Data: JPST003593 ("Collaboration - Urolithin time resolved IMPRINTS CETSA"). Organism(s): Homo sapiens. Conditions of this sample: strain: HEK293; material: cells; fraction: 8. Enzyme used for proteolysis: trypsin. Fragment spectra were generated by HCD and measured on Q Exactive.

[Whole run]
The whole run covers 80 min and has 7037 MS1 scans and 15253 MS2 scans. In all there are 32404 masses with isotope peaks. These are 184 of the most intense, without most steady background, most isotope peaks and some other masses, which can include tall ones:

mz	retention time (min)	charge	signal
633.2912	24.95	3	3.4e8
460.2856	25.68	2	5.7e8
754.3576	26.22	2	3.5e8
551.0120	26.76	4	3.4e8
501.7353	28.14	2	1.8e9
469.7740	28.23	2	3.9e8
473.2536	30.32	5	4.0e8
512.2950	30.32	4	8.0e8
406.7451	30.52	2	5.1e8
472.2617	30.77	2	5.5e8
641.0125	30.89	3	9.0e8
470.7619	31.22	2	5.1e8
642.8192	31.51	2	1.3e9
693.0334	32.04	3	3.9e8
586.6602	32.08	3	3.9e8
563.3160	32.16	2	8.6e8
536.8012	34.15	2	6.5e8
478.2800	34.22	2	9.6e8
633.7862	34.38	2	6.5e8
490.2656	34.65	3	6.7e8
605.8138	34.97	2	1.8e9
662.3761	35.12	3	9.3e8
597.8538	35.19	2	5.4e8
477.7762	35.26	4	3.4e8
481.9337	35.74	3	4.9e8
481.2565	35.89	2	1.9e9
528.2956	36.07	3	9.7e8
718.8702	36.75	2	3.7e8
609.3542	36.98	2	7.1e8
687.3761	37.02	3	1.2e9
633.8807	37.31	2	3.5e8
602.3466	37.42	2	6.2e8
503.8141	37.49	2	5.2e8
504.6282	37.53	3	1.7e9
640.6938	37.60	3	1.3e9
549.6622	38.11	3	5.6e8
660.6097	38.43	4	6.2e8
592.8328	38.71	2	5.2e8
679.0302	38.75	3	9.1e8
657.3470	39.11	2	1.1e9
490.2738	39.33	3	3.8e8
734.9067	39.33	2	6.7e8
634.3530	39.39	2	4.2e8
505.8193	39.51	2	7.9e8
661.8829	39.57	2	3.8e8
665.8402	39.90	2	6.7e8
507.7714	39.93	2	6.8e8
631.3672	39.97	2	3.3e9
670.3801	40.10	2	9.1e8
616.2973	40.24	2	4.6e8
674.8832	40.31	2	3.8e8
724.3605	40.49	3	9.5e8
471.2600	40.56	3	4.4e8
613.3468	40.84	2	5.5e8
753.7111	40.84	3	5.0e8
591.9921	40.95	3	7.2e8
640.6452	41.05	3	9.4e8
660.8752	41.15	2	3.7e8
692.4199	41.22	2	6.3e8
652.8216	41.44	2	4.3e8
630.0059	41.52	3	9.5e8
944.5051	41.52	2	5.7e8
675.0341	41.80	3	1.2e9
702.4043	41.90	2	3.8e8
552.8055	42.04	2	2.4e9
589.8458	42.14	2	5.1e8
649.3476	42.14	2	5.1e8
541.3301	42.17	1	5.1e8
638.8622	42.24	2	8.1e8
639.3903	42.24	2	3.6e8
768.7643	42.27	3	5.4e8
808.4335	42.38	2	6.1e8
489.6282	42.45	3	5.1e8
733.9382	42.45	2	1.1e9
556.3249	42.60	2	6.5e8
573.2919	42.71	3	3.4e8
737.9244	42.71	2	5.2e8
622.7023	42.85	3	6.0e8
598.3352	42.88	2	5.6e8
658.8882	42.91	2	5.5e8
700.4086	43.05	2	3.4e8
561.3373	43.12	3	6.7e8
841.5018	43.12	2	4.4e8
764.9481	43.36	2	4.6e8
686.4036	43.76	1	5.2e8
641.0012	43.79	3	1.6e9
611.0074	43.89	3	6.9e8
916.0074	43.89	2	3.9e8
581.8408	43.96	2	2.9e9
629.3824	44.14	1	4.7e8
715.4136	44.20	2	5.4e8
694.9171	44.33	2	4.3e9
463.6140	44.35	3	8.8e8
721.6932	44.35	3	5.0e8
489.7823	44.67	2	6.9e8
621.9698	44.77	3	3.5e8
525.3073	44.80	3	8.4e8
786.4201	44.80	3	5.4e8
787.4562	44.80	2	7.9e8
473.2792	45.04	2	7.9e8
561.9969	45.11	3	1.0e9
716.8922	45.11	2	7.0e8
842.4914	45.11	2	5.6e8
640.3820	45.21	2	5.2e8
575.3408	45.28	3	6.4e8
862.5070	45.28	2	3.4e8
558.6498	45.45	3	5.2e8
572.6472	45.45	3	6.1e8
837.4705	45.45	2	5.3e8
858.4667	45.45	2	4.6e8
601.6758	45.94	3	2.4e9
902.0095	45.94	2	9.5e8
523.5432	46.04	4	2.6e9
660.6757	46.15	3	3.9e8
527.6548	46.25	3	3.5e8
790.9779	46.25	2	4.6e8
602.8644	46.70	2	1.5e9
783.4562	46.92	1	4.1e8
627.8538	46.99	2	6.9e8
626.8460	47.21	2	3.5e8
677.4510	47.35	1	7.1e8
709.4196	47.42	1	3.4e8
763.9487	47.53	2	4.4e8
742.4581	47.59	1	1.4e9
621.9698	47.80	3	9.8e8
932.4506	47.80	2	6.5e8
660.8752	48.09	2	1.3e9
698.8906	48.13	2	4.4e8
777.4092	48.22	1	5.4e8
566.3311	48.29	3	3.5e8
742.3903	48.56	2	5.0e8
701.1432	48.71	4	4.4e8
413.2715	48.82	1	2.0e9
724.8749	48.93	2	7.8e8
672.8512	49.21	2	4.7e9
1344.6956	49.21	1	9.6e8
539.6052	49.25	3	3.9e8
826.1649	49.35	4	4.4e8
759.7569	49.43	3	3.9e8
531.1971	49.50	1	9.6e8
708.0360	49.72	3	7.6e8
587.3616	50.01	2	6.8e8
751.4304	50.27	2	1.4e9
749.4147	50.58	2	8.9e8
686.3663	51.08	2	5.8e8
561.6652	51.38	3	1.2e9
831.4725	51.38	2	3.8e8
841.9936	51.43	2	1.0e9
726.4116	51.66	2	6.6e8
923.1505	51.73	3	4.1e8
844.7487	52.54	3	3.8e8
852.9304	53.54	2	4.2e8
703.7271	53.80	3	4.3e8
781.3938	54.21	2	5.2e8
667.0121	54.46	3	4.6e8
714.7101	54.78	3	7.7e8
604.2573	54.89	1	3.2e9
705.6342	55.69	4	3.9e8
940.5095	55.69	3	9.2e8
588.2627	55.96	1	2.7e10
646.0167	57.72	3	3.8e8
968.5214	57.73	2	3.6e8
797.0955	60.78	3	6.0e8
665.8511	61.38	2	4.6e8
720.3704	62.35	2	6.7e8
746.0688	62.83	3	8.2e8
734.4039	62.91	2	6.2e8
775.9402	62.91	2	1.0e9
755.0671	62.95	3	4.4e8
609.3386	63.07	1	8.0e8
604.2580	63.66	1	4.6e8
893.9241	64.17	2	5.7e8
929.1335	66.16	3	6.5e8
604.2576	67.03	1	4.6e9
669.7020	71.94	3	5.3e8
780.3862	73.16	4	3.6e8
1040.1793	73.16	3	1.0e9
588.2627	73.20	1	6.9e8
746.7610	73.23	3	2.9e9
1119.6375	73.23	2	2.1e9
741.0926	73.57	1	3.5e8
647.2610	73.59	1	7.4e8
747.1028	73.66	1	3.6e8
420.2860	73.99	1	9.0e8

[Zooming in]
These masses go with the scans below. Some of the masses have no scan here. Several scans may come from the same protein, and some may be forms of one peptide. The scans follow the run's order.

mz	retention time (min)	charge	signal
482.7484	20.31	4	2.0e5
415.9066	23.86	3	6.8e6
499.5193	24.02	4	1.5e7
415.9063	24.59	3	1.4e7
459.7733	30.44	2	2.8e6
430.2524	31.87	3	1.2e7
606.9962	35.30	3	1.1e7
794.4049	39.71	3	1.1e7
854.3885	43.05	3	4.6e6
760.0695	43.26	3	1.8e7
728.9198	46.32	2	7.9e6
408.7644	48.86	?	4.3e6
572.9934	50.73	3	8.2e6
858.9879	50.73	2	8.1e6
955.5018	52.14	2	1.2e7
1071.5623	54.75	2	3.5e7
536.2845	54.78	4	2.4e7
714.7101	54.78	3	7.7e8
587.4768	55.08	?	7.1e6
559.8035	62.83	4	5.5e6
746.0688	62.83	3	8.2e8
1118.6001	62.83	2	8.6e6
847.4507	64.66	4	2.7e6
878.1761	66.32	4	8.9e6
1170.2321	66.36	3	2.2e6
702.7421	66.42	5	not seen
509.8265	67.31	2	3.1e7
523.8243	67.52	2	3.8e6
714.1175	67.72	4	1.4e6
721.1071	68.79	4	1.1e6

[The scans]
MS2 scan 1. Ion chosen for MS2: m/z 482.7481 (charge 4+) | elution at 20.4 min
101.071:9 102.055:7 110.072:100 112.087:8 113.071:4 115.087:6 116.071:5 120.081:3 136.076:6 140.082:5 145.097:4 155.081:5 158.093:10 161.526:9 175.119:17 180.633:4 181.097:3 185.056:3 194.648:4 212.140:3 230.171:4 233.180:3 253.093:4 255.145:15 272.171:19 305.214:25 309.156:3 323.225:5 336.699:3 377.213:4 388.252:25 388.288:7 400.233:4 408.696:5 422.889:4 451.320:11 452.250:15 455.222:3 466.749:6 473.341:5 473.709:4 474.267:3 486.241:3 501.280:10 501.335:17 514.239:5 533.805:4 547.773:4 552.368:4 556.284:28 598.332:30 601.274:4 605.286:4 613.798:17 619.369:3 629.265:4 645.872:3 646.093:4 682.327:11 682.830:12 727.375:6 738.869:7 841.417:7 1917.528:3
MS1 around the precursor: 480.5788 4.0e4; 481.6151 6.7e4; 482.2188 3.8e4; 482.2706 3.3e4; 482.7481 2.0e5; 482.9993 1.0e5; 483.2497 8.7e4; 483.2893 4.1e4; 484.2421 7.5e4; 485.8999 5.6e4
Peak assignments: 175.119 [y1]; 272.171 [y2]; 400.233 [y3]; 501.280 [y4]; 598.332 [y5]; 727.375 [y6]; 841.417 [y7]; 556.284 [y9++]; 613.798 [y10++]; 682.327 [y11++]; 455.222 [y11+++]; 738.869 [y12++]; 452.250 [b1]; 158.093 [y1-NH3]; 255.145 [y2-NH3]; 547.773 [y9-NH3++]; 605.286 [y10-NH3++]; 501.335 [b2-CH4SO]; 466.749 [prec-CH4SO++++]; 253.093 [HD internal]; 514.239 [NRNE internal]; 101.071 [imm. Q]; 102.055 [imm. E]; 110.072 [imm. H]; 112.087 [imm. R-NH3]; 305.214 [cleaved tag]; 682.830 [y11++ isotope]
Possible identities:
* [TMTpro]-M[Oxidation]LHDNRNEPTQPR (confidence 99%)
Source protein: PDZ and LIM domain protein 3 (PDLIM3, Q53GG5)

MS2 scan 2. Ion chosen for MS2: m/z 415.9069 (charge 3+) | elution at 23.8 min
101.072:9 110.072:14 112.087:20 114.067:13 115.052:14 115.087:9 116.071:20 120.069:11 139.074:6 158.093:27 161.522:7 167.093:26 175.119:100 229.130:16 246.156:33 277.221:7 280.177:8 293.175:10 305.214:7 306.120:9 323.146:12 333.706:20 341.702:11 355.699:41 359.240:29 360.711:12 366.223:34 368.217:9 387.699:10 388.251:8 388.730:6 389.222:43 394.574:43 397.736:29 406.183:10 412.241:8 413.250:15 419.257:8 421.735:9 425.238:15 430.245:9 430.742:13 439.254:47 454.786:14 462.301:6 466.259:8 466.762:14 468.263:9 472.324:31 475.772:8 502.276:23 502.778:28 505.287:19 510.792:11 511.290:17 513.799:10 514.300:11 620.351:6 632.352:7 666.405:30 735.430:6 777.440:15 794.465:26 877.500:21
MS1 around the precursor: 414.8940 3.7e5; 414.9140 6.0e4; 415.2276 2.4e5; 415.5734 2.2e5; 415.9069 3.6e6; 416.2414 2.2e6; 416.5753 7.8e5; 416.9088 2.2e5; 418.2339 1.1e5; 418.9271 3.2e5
Peak assignments: 175.119 [y1]; 246.156 [y2]; 359.240 [y3]; 472.324 [y4]; 666.405 [y5]; 333.706 [y5++]; 794.465 [y6]; 397.736 [y6++]; 387.699 [b3++]; 158.093 [y1-NH3]; 229.130 [y2-NH3]; 777.440 [y6-NH3]; 389.222 [y6-NH3++]; 394.574 [prec-CH4SO+++]; 101.072 [imm. Q]; 110.072 [imm. H]; 112.087 [imm. R-NH3]; 305.214 [cleaved tag]
Possible identities:
* [TMTpro]-M[Oxidation]QH[Carbamidomethyl]LIAR (confidence 90%)
Source protein: Pyruvate kinase PKM (PKM, P14618)

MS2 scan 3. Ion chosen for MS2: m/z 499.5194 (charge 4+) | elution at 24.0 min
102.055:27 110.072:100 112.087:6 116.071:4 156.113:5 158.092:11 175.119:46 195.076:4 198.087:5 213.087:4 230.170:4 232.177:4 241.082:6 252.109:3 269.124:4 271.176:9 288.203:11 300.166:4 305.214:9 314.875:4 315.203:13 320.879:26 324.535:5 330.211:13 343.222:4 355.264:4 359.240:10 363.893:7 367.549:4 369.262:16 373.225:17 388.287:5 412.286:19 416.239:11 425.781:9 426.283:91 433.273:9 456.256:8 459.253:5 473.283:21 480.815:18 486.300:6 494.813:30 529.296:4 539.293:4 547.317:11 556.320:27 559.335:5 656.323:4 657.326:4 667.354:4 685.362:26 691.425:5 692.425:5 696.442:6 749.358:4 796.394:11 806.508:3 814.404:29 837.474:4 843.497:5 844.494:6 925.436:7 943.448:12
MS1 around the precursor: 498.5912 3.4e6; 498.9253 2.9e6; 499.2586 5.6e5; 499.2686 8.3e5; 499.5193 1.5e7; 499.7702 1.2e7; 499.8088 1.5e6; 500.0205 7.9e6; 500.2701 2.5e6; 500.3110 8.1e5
Peak assignments: 175.119 [y1]; 288.203 [y2]; 359.240 [y3]; 473.283 [y4]; 749.358 [y6]; 369.262 [b1++]; 426.283 [b2++]; 494.813 [b3++]; 330.211 [b3+++]; 559.335 [b4++]; 373.225 [b4+++]; 416.239 [b5+++]; 459.253 [b6+++]; 158.092 [y1-NH3]; 271.176 [y2-NH3]; 456.256 [y4-NH3]; 556.320 [y5-CH4SO]; 685.362 [y6-CH4SO]; 814.404 [y7-CH4SO]; 943.448 [y8-CH4SO]; 486.300 [b3-NH3++]; 252.109 [NH internal]; 102.055 [imm. E]; 110.072 [imm. H]; 112.087 [imm. R-NH3]; 305.214 [cleaved tag]
Possible identities:
* [TMTpro]-K[TMTpro]NHEEEM[Oxidation]NALR (confidence 99%)
Source protein: Keratin, type I cytoskeletal 17 (KRT17, Q04695) (or a close relative), a common contaminant

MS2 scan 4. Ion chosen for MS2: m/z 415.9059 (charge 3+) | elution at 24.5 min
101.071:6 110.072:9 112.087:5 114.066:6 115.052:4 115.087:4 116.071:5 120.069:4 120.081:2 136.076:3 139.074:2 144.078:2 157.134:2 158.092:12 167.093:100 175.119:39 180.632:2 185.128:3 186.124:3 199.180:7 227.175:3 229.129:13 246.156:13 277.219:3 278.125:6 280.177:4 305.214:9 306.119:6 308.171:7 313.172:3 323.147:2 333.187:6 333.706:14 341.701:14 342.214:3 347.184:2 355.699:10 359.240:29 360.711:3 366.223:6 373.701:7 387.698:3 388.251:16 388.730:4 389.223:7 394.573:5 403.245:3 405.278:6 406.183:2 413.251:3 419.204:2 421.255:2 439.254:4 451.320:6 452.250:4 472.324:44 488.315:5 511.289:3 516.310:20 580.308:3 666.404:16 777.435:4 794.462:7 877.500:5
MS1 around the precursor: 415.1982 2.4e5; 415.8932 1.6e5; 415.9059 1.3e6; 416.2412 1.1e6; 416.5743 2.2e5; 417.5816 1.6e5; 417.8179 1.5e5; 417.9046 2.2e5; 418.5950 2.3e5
The same precursor as scan 2. Recurring here: that scan's b3++, y1, y2, y3, y4, y5, y5++ and y6.
Peak assignments: 175.119 [y1]; 246.156 [y2]; 359.240 [y3]; 472.324 [y4]; 666.404 [y5]; 333.706 [y5++]; 794.462 [y6]; 452.250 [b1]; 580.308 [b2]; 387.698 [b3++]; 158.092 [y1-NH3]; 229.129 [y2-NH3]; 342.214 [y3-NH3]; 777.435 [y6-NH3]; 389.223 [y6-NH3++]; 516.310 [b2-CH4SO]; 394.573 [prec-CH4SO+++]; 421.255 [H[Carbamidomethyl]LI internal]; 101.071 [imm. Q]; 110.072 [imm. H]; 112.087 [imm. R-NH3]; 305.214 [cleaved tag]
Possible identities:
* [TMTpro]-M[Oxidation]QH[Carbamidomethyl]LIAR (confidence 90%)
Source protein: Pyruvate kinase PKM (PKM, P14618)

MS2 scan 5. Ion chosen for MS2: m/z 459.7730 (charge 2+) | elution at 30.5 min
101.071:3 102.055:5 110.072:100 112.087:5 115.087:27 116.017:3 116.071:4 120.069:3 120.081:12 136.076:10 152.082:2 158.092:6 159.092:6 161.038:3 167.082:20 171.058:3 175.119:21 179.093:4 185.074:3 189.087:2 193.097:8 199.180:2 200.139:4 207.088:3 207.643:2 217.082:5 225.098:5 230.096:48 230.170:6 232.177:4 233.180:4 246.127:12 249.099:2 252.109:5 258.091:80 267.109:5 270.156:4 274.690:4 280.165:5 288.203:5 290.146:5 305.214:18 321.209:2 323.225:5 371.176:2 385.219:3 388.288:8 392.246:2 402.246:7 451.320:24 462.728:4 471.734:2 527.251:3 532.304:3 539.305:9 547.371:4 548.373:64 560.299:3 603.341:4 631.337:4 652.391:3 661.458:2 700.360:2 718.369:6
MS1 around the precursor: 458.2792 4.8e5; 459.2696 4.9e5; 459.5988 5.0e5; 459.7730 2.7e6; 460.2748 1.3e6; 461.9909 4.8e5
Peak assignments: no ion series assigned
Possible identities: unknown

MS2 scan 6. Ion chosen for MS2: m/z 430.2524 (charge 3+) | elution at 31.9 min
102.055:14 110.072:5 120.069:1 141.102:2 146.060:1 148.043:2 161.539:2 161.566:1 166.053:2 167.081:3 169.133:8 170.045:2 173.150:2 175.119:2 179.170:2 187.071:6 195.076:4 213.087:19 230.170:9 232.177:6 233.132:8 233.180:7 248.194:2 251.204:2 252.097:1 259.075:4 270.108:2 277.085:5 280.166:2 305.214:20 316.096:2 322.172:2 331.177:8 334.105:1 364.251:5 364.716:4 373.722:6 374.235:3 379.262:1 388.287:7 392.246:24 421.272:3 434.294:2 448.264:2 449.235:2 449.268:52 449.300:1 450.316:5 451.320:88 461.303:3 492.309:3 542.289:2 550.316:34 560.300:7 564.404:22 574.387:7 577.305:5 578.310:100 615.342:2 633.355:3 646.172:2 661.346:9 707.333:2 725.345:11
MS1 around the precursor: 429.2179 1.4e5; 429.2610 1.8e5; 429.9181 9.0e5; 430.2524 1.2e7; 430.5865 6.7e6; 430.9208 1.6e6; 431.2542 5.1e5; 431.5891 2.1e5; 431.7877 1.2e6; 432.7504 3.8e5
Peak assignments: no ion series assigned
Possible identities: unidentified

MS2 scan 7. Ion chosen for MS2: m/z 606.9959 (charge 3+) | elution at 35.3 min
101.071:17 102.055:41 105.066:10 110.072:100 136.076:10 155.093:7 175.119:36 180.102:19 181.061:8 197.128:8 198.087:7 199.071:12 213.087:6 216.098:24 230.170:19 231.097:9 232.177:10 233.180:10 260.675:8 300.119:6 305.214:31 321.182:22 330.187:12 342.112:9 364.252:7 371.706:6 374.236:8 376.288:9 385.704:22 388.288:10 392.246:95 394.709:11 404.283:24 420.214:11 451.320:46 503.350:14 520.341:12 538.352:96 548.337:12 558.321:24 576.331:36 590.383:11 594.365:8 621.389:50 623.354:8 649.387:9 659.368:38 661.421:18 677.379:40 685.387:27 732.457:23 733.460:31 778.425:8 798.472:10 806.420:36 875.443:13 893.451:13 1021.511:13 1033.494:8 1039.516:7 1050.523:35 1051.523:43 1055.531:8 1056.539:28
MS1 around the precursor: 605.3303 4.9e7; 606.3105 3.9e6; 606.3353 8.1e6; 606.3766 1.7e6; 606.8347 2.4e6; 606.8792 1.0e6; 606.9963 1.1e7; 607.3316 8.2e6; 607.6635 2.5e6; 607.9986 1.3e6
Peak assignments: 451.320 [y1]; 538.352 [y2]; 685.387 [y3]; 798.472 [y4]; 392.246 [b1]; 576.331 [b3]; 677.379 [b4]; 806.420 [b5]; 893.451 [b6]; 1021.511 [b7]; 520.341 [y2-H2O]; 260.675 [y2-H2O++]; 621.389 [y3-CH4SO]; 558.321 [b3-H2O]; 659.368 [b4-H2O]; 875.443 [b6-H2O]; 364.252 [a1]; 548.337 [a3]; 649.387 [a4]; 778.425 [a5]; 101.071 [imm. Q]; 102.055 [imm. E]; 305.214 [cleaved tag]
Possible identities:
* [TMTpro]-SPSTESQLM[Oxidation]SK[TMTpro] (confidence 99%)
Source protein: Beta-adducin (ADD2, P35612)

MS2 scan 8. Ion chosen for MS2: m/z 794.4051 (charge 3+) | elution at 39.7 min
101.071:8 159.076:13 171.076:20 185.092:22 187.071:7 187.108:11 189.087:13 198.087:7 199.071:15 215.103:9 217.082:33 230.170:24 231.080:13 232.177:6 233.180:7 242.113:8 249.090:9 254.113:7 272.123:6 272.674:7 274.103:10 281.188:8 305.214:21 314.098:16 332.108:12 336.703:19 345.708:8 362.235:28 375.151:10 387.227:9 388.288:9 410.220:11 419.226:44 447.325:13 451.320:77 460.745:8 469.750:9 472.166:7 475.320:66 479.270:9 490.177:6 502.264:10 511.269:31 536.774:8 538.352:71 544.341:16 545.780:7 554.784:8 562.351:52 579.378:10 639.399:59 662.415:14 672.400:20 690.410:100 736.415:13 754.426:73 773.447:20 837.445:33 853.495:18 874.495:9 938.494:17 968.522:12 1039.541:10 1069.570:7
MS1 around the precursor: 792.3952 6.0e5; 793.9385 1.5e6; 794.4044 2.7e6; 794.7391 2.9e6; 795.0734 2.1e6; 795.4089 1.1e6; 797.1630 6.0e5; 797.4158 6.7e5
Peak assignments: 451.320 [y1]; 538.352 [y2]; 639.399 [y3]; 754.426 [y4]; 853.495 [y5]; 968.522 [y6]; 1069.570 [y7]; 362.235 [b1]; 475.320 [b2]; 562.351 [b3]; 690.410 [b4]; 837.445 [b5]; 938.494 [b6]; 1039.541 [b7]; 736.415 [y4-H2O]; 544.341 [b3-H2O]; 672.400 [b4-H2O]; 773.447 [b5-CH4SO]; 874.495 [b6-CH4SO]; 447.325 [a2]; 662.415 [a4]; 159.076 [SA internal]; 171.076 [TS-H2O internal]; 187.071 [AD internal]; 187.108 [DV-CO internal]; 189.087 [TS internal]; 199.071 [DT-H2O internal]; 215.103 [DV internal]; 217.082 [DT internal]; 231.080 [M[Oxidation]T-H2O internal]; 249.090 [M[Oxidation]T internal]; 274.103 [SAD internal]; 314.098 [DTD-H2O internal]; 332.108 [DTD internal]; 375.151 [TSAD internal]; 101.071 [imm. Q]; 305.214 [cleaved tag]
Possible identities:
* [TMTpro]-GLSQM[Oxidation]TTSADTDVDTSK[TMTpro] (confidence 99%)
Source protein: Beta-adducin (ADD2, P35612)

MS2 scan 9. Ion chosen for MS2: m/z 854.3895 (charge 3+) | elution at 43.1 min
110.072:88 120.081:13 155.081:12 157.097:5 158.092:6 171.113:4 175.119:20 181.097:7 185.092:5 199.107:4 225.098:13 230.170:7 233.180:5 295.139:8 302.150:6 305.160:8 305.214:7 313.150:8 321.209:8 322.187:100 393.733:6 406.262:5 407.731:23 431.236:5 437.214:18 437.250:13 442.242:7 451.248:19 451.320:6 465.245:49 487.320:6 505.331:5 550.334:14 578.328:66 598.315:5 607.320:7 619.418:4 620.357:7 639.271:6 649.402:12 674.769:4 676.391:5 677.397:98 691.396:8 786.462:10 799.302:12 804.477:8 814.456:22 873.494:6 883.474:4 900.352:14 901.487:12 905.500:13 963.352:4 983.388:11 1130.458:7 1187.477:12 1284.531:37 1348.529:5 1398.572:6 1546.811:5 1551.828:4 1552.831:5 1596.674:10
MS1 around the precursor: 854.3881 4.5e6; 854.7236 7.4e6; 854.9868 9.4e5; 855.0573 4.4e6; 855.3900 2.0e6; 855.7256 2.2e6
Peak assignments: 175.119 [y1]; 322.187 [y2]; 437.214 [y3]; 639.271 [y5]; 799.302 [y6]; 900.352 [y7]; 1348.529 [y11]; 674.769 [y11++]; 465.245 [b1]; 578.328 [b2]; 677.397 [b3]; 814.456 [b4]; 407.731 [b4++]; 901.487 [b5]; 451.248 [b5++]; 607.320 [b8++]; 158.092 [y1-NH3]; 305.160 [y2-NH3]; 983.388 [y8-CH4SO]; 1130.458 [y9-CH4SO]; 1187.477 [y10-CH4SO]; 1284.531 [y11-CH4SO]; 1398.572 [y12-CH4SO]; 1596.674 [y14-CH4SO]; 883.474 [b5-H2O]; 442.242 [b5-H2O++]; 598.315 [b8-H2O++]; 437.250 [a1]; 550.334 [a2]; 649.402 [a3]; 786.462 [a4]; 873.494 [a5]; 155.081 [PG internal]; 157.097 [SP-CO internal]; 171.113 [PT-CO internal]; 181.097 [PT-H2O internal]; 185.092 [SP internal]; 199.107 [PT internal]; 225.098 [HS internal]; 295.139 [PTN-H2O internal]; 302.150 [PGF internal]; 313.150 [PTN internal]; 110.072 [imm. H]; 120.081 [imm. F]; 305.214 [cleaved tag]
Possible identities:
* [TMTpro]-C[Carbamidomethyl]IVHSPTNPGFM[Oxidation]TC[Carbamidomethyl]SDDFR (confidence 99%)
Source protein: Cleavage stimulation factor subunit 1 (CSTF1, Q05048)

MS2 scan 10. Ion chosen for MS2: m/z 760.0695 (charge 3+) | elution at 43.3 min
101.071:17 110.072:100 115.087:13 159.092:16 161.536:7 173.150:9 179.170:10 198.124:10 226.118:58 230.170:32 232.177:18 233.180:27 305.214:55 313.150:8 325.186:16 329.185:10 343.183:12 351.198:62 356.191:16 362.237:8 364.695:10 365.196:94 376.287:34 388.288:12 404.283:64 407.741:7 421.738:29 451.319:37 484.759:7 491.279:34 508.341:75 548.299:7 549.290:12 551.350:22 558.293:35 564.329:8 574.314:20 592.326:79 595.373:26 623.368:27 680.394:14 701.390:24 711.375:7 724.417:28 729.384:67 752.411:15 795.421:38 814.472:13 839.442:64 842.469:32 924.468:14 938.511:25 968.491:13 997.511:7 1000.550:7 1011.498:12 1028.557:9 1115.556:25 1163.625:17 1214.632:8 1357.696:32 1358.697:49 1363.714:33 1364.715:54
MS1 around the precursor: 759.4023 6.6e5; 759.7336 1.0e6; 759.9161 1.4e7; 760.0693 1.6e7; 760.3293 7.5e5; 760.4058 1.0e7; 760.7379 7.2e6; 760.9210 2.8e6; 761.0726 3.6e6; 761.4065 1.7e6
Peak assignments: 451.319 [y1]; 508.341 [y2]; 623.368 [y3]; 752.411 [y4]; 839.442 [y5]; 938.511 [y6]; 1163.625 [y8]; 362.237 [b1]; 491.279 [b2]; 592.326 [b3]; 729.384 [b4]; 365.196 [b4++]; 842.469 [b5]; 421.738 [b5++]; 1028.557 [b6]; 558.293 [b7++]; 574.314 [b3-H2O]; 711.375 [b4-H2O]; 356.191 [b4-H2O++]; 549.290 [b7-H2O++]; 564.329 [a3]; 701.390 [a4]; 814.472 [a5]; 1000.550 [a6]; 198.124 [PQ-CO internal]; 226.118 [PQ internal]; 313.150 [SPQ internal]; 325.186 [PQV internal]; 101.071 [imm. Q]; 110.072 [imm. H]; 159.092 [imm. W]; 305.214 [cleaved tag]
Possible identities:
* [TMTpro]-GETHLWSPQVSEDGK[TMTpro] (confidence 99%)
Source protein: PDZ and LIM domain protein 3 (PDLIM3, Q53GG5)
Probably mixed in: [TMTpro]-VFEDESGK[TMTpro] (2+), giving 551.350 [b2]; 595.373 [y3]; 680.394 [b3]; 724.417 [y4]; 795.421 [b4]; 924.468 [b5]; 968.491 [y6]; 1011.498 [b6]; 1115.556 [y7]

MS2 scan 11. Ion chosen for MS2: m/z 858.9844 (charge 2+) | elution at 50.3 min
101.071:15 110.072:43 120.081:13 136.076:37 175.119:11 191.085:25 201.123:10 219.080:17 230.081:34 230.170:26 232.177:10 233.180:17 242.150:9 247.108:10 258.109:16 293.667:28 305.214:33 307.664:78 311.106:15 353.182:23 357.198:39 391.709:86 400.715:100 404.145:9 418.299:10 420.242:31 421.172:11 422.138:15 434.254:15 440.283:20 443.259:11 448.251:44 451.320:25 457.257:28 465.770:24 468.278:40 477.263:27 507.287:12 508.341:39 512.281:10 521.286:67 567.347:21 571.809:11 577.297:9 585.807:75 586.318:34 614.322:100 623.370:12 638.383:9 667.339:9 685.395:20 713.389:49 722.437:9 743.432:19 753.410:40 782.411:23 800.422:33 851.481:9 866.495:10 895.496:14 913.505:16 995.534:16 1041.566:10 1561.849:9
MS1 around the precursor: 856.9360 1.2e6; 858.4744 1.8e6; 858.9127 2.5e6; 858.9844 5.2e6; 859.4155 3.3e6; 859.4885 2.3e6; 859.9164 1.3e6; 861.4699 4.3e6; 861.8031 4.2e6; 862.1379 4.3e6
Peak assignments: 451.320 [y1]; 508.341 [y2]; 623.370 [y3]; 722.437 [y4]; 851.481 [y5]; 468.278 [b1]; 567.347 [b2]; 638.383 [b3]; 753.410 [b4]; 866.495 [b5]; 995.534 [b6]; 440.283 [a1]; 136.076 [imm. Y]; 305.214 [cleaved tag]
Possible identities:
* [TMTpro]-YVADIEVDGK[TMTpro] (confidence 99%)
Source protein: Transforming protein RhoA (RHOA, P61586) (or a close relative)

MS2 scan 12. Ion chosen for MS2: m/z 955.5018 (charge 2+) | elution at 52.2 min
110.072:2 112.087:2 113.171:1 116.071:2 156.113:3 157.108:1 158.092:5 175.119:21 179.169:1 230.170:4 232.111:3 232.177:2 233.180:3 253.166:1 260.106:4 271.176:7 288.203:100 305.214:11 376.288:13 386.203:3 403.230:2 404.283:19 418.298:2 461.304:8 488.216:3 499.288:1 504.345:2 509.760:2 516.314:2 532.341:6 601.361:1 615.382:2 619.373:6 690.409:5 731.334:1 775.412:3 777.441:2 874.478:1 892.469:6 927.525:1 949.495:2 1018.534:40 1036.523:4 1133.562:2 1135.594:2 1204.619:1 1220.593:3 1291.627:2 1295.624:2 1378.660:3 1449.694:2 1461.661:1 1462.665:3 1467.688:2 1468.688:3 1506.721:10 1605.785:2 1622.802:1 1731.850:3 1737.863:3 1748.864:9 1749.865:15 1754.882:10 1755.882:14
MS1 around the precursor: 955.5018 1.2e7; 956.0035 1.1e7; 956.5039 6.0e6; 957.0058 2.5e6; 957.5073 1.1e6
Peak assignments: 175.119 [y1]; 288.203 [y2]; 403.230 [y3]; 516.314 [y4]; 615.382 [y5]; 775.412 [y6]; 874.478 [y7]; 1018.534 [y9]; 1133.562 [y10]; 1220.593 [y11]; 1291.627 [y12]; 1378.660 [y13]; 1449.694 [y14]; 1506.721 [y15]; 404.283 [b1]; 461.304 [b2]; 532.341 [b3]; 619.373 [b4]; 690.409 [b5]; 777.441 [b6]; 892.469 [b7]; 949.495 [b8]; 1036.523 [b9]; 1135.594 [b10]; 1295.624 [b11]; 1622.802 [b14]; 157.108 [y1-H2O]; 158.092 [y1-NH3]; 271.176 [y2-NH3]; 386.203 [y3-NH3]; 499.288 [y4-NH3]; 601.361 [b4-H2O]; 376.288 [a1]; 504.345 [a3]; 232.111 [VC[Carbamidomethyl]-CO internal]; 260.106 [VC[Carbamidomethyl] internal]; 488.216 [C[Carbamidomethyl]VLD internal]; 112.087 [imm. R-NH3]; 305.214 [cleaved tag]
Possible identities:
* [TMTpro]-VGASASDGSVC[Carbamidomethyl]VLDLR (confidence 99%)
Source protein: F-box-like/WD repeat-containing protein TBL1XR1 (TBL1XR1, Q9BZK7) (or a close relative)

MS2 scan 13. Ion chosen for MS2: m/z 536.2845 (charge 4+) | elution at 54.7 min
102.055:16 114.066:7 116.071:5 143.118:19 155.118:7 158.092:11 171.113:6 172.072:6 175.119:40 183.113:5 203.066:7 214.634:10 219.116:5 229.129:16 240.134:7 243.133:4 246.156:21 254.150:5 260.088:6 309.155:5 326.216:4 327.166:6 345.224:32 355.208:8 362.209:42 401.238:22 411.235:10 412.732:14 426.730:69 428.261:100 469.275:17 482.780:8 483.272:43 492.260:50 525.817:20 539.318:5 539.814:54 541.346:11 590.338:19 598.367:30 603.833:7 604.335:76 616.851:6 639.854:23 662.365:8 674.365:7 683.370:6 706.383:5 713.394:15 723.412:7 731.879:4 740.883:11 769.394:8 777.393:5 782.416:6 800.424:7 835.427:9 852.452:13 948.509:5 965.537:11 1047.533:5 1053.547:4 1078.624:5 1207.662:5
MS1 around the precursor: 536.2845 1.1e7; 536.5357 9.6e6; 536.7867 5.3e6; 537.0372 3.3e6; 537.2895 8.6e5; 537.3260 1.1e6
Peak assignments: 175.119 [y1]; 246.156 [y2]; 345.224 [y3]; 492.260 [y4]; 662.365 [y6]; 777.393 [y7]; 723.412 [b3]; 362.209 [b3++]; 852.452 [b4]; 426.730 [b4++]; 965.537 [b5]; 483.272 [b5++]; 1078.624 [b6]; 539.814 [b6++]; 1207.662 [b7]; 604.335 [b7++]; 639.854 [b8++]; 683.370 [b9++]; 740.883 [b10++]; 769.394 [b11++]; 158.092 [y1-NH3]; 229.129 [y2-NH3]; 428.261 [y4-CH4SO]; 541.346 [y5-CH4SO]; 598.367 [y6-CH4SO]; 713.394 [y7-CH4SO]; 800.424 [y8-CH4SO]; 706.383 [b3-NH3]; 835.427 [b4-NH3]; 948.509 [b5-NH3]; 674.365 [b9-H2O++]; 731.879 [b10-H2O++]; 143.118 [GI-CO internal]; 171.113 [GI internal]; 203.066 [SD internal]; 243.133 [EI internal]; 260.088 [SDG internal]; 102.055 [imm. E]
Possible identities:
* [TMTpro]-RFDEILEASDGIM[Oxidation]VAR (confidence 99%)
Source protein: Pyruvate kinase PKM (PKM, P14618)

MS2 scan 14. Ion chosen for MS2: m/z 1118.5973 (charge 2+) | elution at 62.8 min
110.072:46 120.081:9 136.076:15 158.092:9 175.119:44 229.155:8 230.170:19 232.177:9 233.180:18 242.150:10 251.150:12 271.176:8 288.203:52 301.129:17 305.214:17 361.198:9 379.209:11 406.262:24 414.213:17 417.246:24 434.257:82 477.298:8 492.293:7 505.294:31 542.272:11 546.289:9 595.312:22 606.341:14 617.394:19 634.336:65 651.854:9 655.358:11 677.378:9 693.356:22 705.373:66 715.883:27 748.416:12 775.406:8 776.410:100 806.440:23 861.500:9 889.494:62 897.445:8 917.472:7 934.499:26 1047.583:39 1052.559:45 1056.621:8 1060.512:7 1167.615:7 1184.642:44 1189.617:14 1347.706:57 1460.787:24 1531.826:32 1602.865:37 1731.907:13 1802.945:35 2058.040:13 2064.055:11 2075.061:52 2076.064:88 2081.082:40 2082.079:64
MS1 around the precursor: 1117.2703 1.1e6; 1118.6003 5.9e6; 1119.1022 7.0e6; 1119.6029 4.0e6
Peak assignments: 175.119 [y1]; 288.203 [y2]; 417.246 [y3]; 546.289 [y4]; 693.356 [y5]; 806.440 [y6]; 934.499 [y7]; 1047.583 [y8]; 1184.642 [y9]; 1347.706 [y10]; 1460.787 [y11]; 1531.826 [y12]; 1602.865 [y13]; 1731.907 [y14]; 1802.945 [y15]; 434.257 [b1]; 505.294 [b2]; 634.336 [b3]; 705.373 [b4]; 776.410 [b5]; 889.494 [b6]; 1052.559 [b7]; 1189.617 [b8]; 595.312 [b8++]; 651.854 [b9++]; 715.883 [b10++]; 158.092 [y1-NH3]; 271.176 [y2-NH3]; 917.472 [y7-NH3]; 1167.615 [y9-NH3]; 406.262 [a1]; 477.298 [a2]; 606.341 [a3]; 677.378 [a4]; 748.416 [a5]; 861.500 [a6]; 242.150 [LQ internal]; 251.150 [HL internal]; 301.129 [YH internal]; 379.209 [HLQ internal]; 414.213 [IYH internal]; 492.293 [HLQL internal]; 542.272 [YHLQ internal]; 110.072 [imm. H]; 120.081 [imm. F]; 136.076 [imm. Y]; 305.214 [cleaved tag]
Possible identities:
* [TMTpro]-EAEAAIYHLQLFEELR (confidence 99%)
Source protein: Pyruvate kinase PKM (PKM, P14618)

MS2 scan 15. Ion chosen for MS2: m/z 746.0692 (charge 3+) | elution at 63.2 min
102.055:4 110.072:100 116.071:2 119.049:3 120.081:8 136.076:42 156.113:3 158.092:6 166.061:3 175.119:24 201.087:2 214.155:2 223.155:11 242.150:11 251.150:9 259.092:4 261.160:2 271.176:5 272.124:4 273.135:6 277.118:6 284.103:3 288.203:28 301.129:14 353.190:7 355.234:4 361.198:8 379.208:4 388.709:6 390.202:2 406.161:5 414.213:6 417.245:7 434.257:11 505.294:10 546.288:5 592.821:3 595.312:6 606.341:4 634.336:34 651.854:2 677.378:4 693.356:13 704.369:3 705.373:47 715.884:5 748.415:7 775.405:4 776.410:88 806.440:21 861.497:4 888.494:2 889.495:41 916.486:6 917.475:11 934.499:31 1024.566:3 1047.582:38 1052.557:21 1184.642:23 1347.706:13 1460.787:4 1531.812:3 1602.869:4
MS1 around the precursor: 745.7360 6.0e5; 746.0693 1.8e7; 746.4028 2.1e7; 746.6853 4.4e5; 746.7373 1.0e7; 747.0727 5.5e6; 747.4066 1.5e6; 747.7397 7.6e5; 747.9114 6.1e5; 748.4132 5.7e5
The same neutral mass as scan 14, in a different charge state and at about the same time. Shared peaks include that scan's y6, y7, y8, y9, y10, y11, y12 and y13.
Peak assignments: 175.119 [y1]; 288.203 [y2]; 417.245 [y3]; 546.288 [y4]; 693.356 [y5]; 806.440 [y6]; 934.499 [y7]; 1047.582 [y8]; 1184.642 [y9]; 592.821 [y9++]; 1347.706 [y10]; 1460.787 [y11]; 1531.812 [y12]; 1602.869 [y13]; 434.257 [b1]; 505.294 [b2]; 634.336 [b3]; 705.373 [b4]; 776.410 [b5]; 889.495 [b6]; 1052.557 [b7]; 595.312 [b8++]; 651.854 [b9++]; 715.884 [b10++]; 158.092 [y1-NH3]; 271.176 [y2-NH3]; 916.486 [y7-H2O]; 917.475 [y7-NH3]; 606.341 [a3]; 677.378 [a4]; 748.415 [a5]; 861.497 [a6]; 1024.566 [a7]; 201.087 [AE internal]; 214.155 [LQ-CO internal]; 223.155 [HL-CO internal]; 242.150 [LQ internal]; 251.150 [HL internal]; 259.092 [EE internal]; 261.160 [LF internal]; 272.124 [AEA internal]; 273.135 [YH-CO internal]; 277.118 [FE internal]; 301.129 [YH internal]; 355.234 [LQL internal]; 379.208 [HLQ internal]; 390.202 [LFE internal]; 406.161 [FEE internal]; 414.213 [IYH internal]; 102.055 [imm. E]; 110.072 [imm. H]; 120.081 [imm. F]; 136.076 [imm. Y]
Possible identities:
* [TMTpro]-EAEAAIYHLQLFEELR (confidence 99%)
Source protein: Pyruvate kinase PKM (PKM, P14618)

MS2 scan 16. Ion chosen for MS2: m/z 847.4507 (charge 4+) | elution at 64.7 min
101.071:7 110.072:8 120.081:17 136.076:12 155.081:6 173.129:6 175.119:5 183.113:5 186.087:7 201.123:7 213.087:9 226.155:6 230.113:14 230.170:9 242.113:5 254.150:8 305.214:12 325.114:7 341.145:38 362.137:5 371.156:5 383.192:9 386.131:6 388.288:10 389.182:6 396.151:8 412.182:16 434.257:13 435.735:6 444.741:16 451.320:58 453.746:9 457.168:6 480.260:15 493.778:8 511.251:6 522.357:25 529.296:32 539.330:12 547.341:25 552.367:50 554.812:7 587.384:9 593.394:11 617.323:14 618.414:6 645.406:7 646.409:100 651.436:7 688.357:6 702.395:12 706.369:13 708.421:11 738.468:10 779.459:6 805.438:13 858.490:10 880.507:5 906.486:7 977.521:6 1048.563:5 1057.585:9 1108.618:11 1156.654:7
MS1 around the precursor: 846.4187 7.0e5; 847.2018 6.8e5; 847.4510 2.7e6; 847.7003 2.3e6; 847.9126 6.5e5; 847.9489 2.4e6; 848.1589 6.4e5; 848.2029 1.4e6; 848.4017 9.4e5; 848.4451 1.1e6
Peak assignments: 451.320 [y1]; 552.367 [y2]; 651.436 [y3]; 738.468 [y4]; 1108.618 [y8]; 554.812 [y8++]; 434.257 [b1]; 547.341 [b2]; 646.409 [b3]; 858.490 [b5]; 1057.585 [b7]; 1156.654 [b8]; 618.414 [a3]; 155.081 [PG internal]; 173.129 [IS-CO internal]; 183.113 [IS-H2O internal]; 186.087 [AN internal]; 201.123 [IS internal]; 213.087 [PD internal]; 242.113 [SPG internal]; 341.145 [PDQ internal]; 371.156 [PGSE internal]; 412.182 [PDQA internal]; 511.251 [PDQAV internal]; 101.071 [imm. Q]; 120.081 [imm. F]; 305.214 [cleaved tag]
Possible identities:
* [TMTpro]-ELVPDQAVISDSTFSLANSPGSESVTK[TMTpro] (confidence 90%)
Source protein: A-kinase anchor protein 13 (AKAP13, Q12802)

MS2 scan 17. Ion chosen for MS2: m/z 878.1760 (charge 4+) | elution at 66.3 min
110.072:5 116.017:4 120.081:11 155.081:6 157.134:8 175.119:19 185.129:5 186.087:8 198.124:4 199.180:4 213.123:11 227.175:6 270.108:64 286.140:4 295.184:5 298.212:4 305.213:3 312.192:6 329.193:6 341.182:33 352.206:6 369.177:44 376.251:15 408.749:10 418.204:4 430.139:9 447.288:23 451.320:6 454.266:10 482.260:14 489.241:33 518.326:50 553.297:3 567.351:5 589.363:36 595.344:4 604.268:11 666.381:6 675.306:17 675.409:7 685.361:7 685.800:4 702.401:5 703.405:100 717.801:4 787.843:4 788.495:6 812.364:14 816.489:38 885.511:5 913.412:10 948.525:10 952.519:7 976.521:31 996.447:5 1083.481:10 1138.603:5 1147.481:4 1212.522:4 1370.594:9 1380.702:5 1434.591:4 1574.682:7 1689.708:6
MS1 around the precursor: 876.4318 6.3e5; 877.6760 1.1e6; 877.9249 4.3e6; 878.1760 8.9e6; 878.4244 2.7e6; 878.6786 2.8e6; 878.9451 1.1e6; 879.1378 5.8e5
Peak assignments: 175.119 [y1]; 418.204 [y3]; 489.241 [y4]; 604.268 [y5]; 675.306 [y6]; 812.364 [y7]; 913.412 [y8]; 1147.481 [y10]; 1434.591 [y13]; 717.801 [y13++]; 376.251 [b1]; 447.288 [b2]; 518.326 [b3]; 589.363 [b4]; 703.405 [b5]; 816.489 [b6]; 976.521 [b7]; 996.447 [y9-CH4SO]; 1083.481 [y10-CH4SO]; 1212.522 [y11-CH4SO]; 1370.594 [y13-CH4SO]; 685.800 [y13-CH4SO++]; 1574.682 [y15-CH4SO]; 1689.708 [y16-CH4SO]; 675.409 [a5]; 788.495 [a6]; 948.525 [a7]; 155.081 [PG internal]; 157.134 [LA-CO internal]; 185.129 [LA internal]; 186.087 [AN internal]; 199.180 [IL-CO internal]; 227.175 [IL internal]; 270.108 [PGD internal]; 286.140 [IDG internal]; 298.212 [ILA internal]; 369.177 [PGDV internal]; 430.139 [C[Carbamidomethyl]PGD internal]; 482.260 [PGDVI internal]; 595.344 [PGDVIL internal]; 110.072 [imm. H]; 120.081 [imm. F]; 305.213 [cleaved tag]
Possible identities:
* [TMTpro]-AAAANLC[Carbamidomethyl]PGDVILAIDGFGTESM[Oxidation]THADAQDR picked at isotope +2 (confidence 99%)
Source protein: PDZ and LIM domain protein 3 (PDLIM3, Q53GG5)

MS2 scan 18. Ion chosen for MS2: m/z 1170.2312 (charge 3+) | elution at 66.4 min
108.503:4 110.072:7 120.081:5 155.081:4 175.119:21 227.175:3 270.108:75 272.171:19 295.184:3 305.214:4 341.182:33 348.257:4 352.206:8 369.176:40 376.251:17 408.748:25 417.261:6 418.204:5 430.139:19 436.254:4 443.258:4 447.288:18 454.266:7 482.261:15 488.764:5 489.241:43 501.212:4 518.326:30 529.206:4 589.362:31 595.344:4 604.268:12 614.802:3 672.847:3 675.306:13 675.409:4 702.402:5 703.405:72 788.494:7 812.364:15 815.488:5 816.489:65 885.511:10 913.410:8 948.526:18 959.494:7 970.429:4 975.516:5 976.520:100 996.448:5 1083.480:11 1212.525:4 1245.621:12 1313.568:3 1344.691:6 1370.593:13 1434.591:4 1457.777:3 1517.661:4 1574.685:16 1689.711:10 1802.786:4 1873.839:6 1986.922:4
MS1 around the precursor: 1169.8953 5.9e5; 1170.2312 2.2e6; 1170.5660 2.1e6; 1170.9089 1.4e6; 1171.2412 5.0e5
Peak assignments: 175.119 [y1]; 418.204 [y3]; 489.241 [y4]; 604.268 [y5]; 675.306 [y6]; 812.364 [y7]; 913.410 [y8]; 1434.591 [y13]; 376.251 [b1]; 447.288 [b2]; 518.326 [b3]; 589.362 [b4]; 703.405 [b5]; 816.489 [b6]; 976.520 [b7]; 1245.621 [b10]; 1344.691 [b11]; 1457.777 [b12]; 996.448 [y9-CH4SO]; 1083.480 [y10-CH4SO]; 1212.525 [y11-CH4SO]; 1313.568 [y12-CH4SO]; 1370.593 [y13-CH4SO]; 1517.661 [y14-CH4SO]; 1574.685 [y15-CH4SO]; 1689.711 [y16-CH4SO]; 1802.786 [y17-CH4SO]; 1873.839 [y18-CH4SO]; 1986.922 [y19-CH4SO]; 959.494 [b7-NH3]; 348.257 [a1]; 675.409 [a5]; 788.494 [a6]; 948.526 [a7]; 155.081 [PG internal]; 227.175 [IL internal]; 270.108 [PGD internal]; 369.176 [PGDV internal]; 430.139 [C[Carbamidomethyl]PGD internal]; 482.261 [PGDVI internal]; 595.344 [PGDVIL internal]; 110.072 [imm. H]; 120.081 [imm. F]; 305.214 [cleaved tag]
Possible identities:
* [TMTpro]-AAAANLC[Carbamidomethyl]PGDVILAIDGFGTESM[Oxidation]THADAQDR picked at isotope +1 (confidence 99%)
Source protein: PDZ and LIM domain protein 3 (PDLIM3, Q53GG5)

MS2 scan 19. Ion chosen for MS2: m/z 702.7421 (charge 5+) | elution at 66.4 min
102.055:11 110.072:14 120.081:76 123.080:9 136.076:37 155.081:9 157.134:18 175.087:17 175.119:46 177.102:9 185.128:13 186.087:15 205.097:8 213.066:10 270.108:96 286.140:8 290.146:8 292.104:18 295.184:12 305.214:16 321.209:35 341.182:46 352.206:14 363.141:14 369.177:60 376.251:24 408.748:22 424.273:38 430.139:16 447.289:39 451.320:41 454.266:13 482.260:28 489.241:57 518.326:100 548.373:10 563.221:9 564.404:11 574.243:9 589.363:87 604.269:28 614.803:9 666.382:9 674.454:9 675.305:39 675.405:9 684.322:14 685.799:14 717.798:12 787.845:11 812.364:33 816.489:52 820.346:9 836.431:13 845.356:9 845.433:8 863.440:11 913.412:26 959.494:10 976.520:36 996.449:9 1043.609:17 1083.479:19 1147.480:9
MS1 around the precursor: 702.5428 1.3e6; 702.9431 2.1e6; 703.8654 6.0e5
Peak assignments: 175.119 [y1]; 290.146 [y2]; 489.241 [y4]; 604.269 [y5]; 675.305 [y6]; 812.364 [y7]; 913.412 [y8]; 1147.480 [y10]; 574.243 [y10++]; 717.798 [y13++]; 376.251 [b1]; 447.289 [b2]; 518.326 [b3]; 589.363 [b4]; 816.489 [b6]; 976.520 [b7]; 996.449 [y9-CH4SO]; 1083.479 [y10-CH4SO]; 685.799 [y13-CH4SO++]; 959.494 [b7-NH3]; 155.081 [PG internal]; 157.134 [LA-CO internal]; 177.102 [GF-CO internal]; 185.128 [LA internal]; 186.087 [AN internal]; 205.097 [GF internal]; 270.108 [PGD internal]; 286.140 [IDG internal]; 369.177 [PGDV internal]; 430.139 [C[Carbamidomethyl]PGD internal]; 482.260 [PGDVI internal]; 102.055 [imm. E]; 110.072 [imm. H]; 120.081 [imm. F]; 305.214 [cleaved tag]
Possible identities:
* [TMTpro]-AAAANLC[Carbamidomethyl]PGDVILAIDGFGTESM[Oxidation]THADAQDR picked at isotope +2 (confidence 99%)
Source protein: PDZ and LIM domain protein 3 (PDLIM3, Q53GG5)

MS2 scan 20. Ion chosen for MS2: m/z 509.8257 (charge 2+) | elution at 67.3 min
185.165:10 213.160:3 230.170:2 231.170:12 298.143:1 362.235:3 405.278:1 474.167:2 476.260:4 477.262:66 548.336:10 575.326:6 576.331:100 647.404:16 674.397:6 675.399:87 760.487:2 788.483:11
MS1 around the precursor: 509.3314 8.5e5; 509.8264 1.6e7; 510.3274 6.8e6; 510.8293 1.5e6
Peak assignments: 231.170 [y2]; 362.235 [b1]; 477.262 [b2]; 576.331 [b3]; 675.399 [b4]; 788.483 [b5]; 213.160 [y2-H2O]; 548.336 [a3]; 647.404 [a4]; 760.487 [a5]
Possible identities:
* [TMTpro]-GDVVIVL (confidence 98%)
Source protein: Pyruvate kinase PKM (PKM, P14618) (or a close relative)

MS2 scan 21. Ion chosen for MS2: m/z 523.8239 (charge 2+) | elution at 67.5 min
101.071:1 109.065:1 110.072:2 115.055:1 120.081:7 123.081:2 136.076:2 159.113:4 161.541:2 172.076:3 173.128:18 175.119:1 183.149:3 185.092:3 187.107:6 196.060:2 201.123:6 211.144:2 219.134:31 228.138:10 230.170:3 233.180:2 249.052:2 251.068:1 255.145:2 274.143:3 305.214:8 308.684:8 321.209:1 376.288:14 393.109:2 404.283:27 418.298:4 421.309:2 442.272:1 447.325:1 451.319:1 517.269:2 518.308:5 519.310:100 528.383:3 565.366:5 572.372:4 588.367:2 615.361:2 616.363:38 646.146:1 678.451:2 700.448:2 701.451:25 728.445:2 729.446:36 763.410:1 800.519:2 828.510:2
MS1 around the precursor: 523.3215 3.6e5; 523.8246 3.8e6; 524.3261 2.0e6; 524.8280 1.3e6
Peak assignments: 219.134 [y2]; 404.283 [b1]; 519.310 [b2]; 616.363 [b3]; 729.446 [b4]; 828.510 [b5]; 201.123 [y2-H2O]; 376.288 [a1]; 588.367 [a3]; 701.451 [a4]; 800.519 [a5]; 159.113 [VS-CO internal]; 183.149 [PL-CO internal]; 187.107 [VS internal]; 211.144 [PL internal]; 305.214 [cleaved tag]
Possible identities:
* [TMTpro]-VDPLVSL (confidence 90%)
Source protein: 26S proteasome regulatory subunit 8 (PSMC5, P62195)

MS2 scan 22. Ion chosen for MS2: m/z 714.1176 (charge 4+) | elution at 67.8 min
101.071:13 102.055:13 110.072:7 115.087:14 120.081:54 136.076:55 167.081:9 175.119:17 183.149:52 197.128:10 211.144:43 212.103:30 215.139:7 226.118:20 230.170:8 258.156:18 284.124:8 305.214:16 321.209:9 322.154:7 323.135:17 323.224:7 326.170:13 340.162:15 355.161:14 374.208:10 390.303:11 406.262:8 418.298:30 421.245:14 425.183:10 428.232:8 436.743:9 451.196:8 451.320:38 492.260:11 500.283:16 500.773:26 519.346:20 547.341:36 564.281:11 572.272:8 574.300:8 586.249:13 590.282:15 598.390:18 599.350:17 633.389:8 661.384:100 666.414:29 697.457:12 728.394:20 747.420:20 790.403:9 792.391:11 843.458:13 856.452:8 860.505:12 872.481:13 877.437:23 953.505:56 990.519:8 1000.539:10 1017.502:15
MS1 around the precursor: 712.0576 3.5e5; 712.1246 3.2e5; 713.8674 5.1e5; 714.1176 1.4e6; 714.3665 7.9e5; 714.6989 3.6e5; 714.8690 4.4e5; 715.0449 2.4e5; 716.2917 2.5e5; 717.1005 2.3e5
Peak assignments: 175.119 [y1]; 322.154 [y2]; 451.196 [y3]; 564.281 [y4]; 792.391 [y6]; 1017.502 [y8]; 418.298 [b1]; 547.341 [b2]; 661.384 [b3]; 872.481 [b5]; 1000.539 [b6]; 258.156 [y2-CH4SO]; 500.283 [y4-CH4SO]; 599.350 [y5-CH4SO]; 728.394 [y6-CH4SO]; 856.452 [y7-CH4SO]; 953.505 [y8-CH4SO]; 390.303 [a1]; 519.346 [a2]; 633.389 [a3]; 340.162 [PNQ internal]; 355.161 [PQE internal]; 374.208 [PLY internal]; 590.282 [PLYTD internal]; 101.071 [imm. Q]; 102.055 [imm. E]; 120.081 [imm. F]; 136.076 [imm. Y]; 305.214 [cleaved tag]
Possible identities:
* [TMTpro]-IENPNQFVPLYTDPQEVLEM[Oxidation]R picked at isotope +1 (confidence 99%)
Source protein: Beta-adducin (ADD2, P35612)

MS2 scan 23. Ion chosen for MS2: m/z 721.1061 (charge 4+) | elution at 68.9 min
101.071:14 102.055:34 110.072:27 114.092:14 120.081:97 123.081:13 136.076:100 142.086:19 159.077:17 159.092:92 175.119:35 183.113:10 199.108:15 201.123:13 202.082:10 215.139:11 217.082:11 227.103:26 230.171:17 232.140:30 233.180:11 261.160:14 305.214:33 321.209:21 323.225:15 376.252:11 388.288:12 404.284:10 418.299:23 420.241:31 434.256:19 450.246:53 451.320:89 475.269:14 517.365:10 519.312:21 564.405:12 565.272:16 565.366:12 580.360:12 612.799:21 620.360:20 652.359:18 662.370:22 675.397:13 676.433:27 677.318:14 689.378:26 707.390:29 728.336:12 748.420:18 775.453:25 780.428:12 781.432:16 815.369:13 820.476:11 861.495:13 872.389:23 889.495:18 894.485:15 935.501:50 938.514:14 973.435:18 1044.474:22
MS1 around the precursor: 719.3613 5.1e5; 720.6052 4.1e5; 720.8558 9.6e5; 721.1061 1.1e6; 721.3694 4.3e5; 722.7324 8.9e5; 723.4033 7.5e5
Peak assignments: 175.119 [y1]; 450.246 [y4]; 565.272 [y5]; 728.336 [y6]; 815.369 [y7]; 872.389 [y8]; 973.435 [y9]; 1044.474 [y10]; 420.241 [b1]; 519.312 [b2]; 620.360 [b3]; 707.390 [b4]; 820.476 [b5]; 935.501 [b6]; 689.378 [b4-H2O]; 159.077 [GT internal]; 183.113 [VT-H2O internal]; 201.123 [VT internal]; 202.082 [NS internal]; 215.139 [TL internal]; 217.082 [SE internal]; 102.055 [imm. E]; 120.081 [imm. F]; 136.076 [imm. Y]; 159.092 [imm. W]; 305.214 [cleaved tag]
Possible identities:
* [TMTpro]-DVTSLDWNSEGTLLATGSYDGFAR picked at isotope +2 (confidence 98%)
Source protein: F-box-like/WD repeat-containing protein TBL1XR1 (TBL1XR1, Q9BZK7)

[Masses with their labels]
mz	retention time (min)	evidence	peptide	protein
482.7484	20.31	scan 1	[TMTpro]-M[Oxidation]LHDNRNEPTQPR	PDLIM3
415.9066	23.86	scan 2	[TMTpro]-M[Oxidation]QH[Carbamidomethyl]LIAR	PKM
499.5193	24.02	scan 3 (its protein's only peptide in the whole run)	[TMTpro]-K[TMTpro]NHEEEM[Oxidation]NALR	KRT17 (or a close relative), a contaminant (rests on one peptide)
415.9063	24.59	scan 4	[TMTpro]-M[Oxidation]QH[Carbamidomethyl]LIAR	PKM
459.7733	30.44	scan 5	unlabelled	-
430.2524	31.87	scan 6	unlabelled	-
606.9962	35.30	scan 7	[TMTpro]-SPSTESQLM[Oxidation]SK[TMTpro]	ADD2
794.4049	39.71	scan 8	[TMTpro]-GLSQM[Oxidation]TTSADTDVDTSK[TMTpro]	ADD2
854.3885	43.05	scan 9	[TMTpro]-C[Carbamidomethyl]IVHSPTNPGFM[Oxidation]TC[Carbamidomethyl]SDDFR	CSTF1
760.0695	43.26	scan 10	[TMTpro]-GETHLWSPQVSEDGK[TMTpro]	PDLIM3
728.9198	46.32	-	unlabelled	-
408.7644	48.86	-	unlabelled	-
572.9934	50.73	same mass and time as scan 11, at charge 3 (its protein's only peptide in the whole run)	[TMTpro]-YVADIEVDGK[TMTpro]	RHOA (or a close relative) (rests on one peptide)
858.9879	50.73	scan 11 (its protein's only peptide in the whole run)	[TMTpro]-YVADIEVDGK[TMTpro]	RHOA (or a close relative) (rests on one peptide)
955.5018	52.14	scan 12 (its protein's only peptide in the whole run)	[TMTpro]-VGASASDGSVC[Carbamidomethyl]VLDLR	TBL1XR1 (or a close relative) (rests on one peptide)
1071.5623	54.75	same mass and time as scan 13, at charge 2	[TMTpro]-RFDEILEASDGIM[Oxidation]VAR	PKM
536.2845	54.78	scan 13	[TMTpro]-RFDEILEASDGIM[Oxidation]VAR	PKM
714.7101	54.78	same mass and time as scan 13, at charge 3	[TMTpro]-RFDEILEASDGIM[Oxidation]VAR	PKM
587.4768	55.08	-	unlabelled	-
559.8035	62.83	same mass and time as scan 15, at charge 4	[TMTpro]-EAEAAIYHLQLFEELR	PKM
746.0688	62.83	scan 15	[TMTpro]-EAEAAIYHLQLFEELR	PKM
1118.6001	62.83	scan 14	[TMTpro]-EAEAAIYHLQLFEELR	PKM
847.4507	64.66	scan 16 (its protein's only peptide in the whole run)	[TMTpro]-ELVPDQAVISDSTFSLANSPGSESVTK[TMTpro]	AKAP13 (rests on one peptide)
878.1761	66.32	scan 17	[TMTpro]-AAAANLC[Carbamidomethyl]PGDVILAIDGFGTESM[Oxidation]THADAQDR picked at isotope +2	PDLIM3
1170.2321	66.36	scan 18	[TMTpro]-AAAANLC[Carbamidomethyl]PGDVILAIDGFGTESM[Oxidation]THADAQDR picked at isotope +1	PDLIM3
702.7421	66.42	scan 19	[TMTpro]-AAAANLC[Carbamidomethyl]PGDVILAIDGFGTESM[Oxidation]THADAQDR picked at isotope +2	PDLIM3
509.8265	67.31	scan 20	[TMTpro]-GDVVIVL	PKM (or a close relative)
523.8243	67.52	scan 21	[TMTpro]-VDPLVSL	PSMC5
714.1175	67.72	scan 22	[TMTpro]-IENPNQFVPLYTDPQEVLEM[Oxidation]R picked at isotope +1	ADD2
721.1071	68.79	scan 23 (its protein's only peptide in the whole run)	[TMTpro]-DVTSLDWNSEGTLLATGSYDGFAR picked at isotope +2	TBL1XR1 (rests on one peptide)

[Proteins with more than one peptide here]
- Scans 1, 10, 17, 18 and 19: 3 peptides of PDZ and LIM domain protein 3 (PDLIM3, Q53GG5). These scans cover residues 38-68, 83-97 and 236-248 of its 364 residues.
- Scans 2, 4, 13, 14, 15 and 20: 4 peptides of Pyruvate kinase PKM (PKM, P14618). These scans cover residues 279-294, 377-399 and 506-512 of its 531 residues. 1 of the peptides could also come from a close relative.
- Scans 7, 8 and 22: 3 peptides of Beta-adducin (ADD2, P35612). These scans cover residues 479-499, 530-540 and 665-681 of its 726 residues.
- Scans 12 and 23: 2 peptides of F-box-like/WD repeat-containing protein TBL1XR1 (TBL1XR1, Q9BZK7). These scans cover residues 227-250 and 498-513 of its 514 residues. 1 of the peptides could also come from a close relative.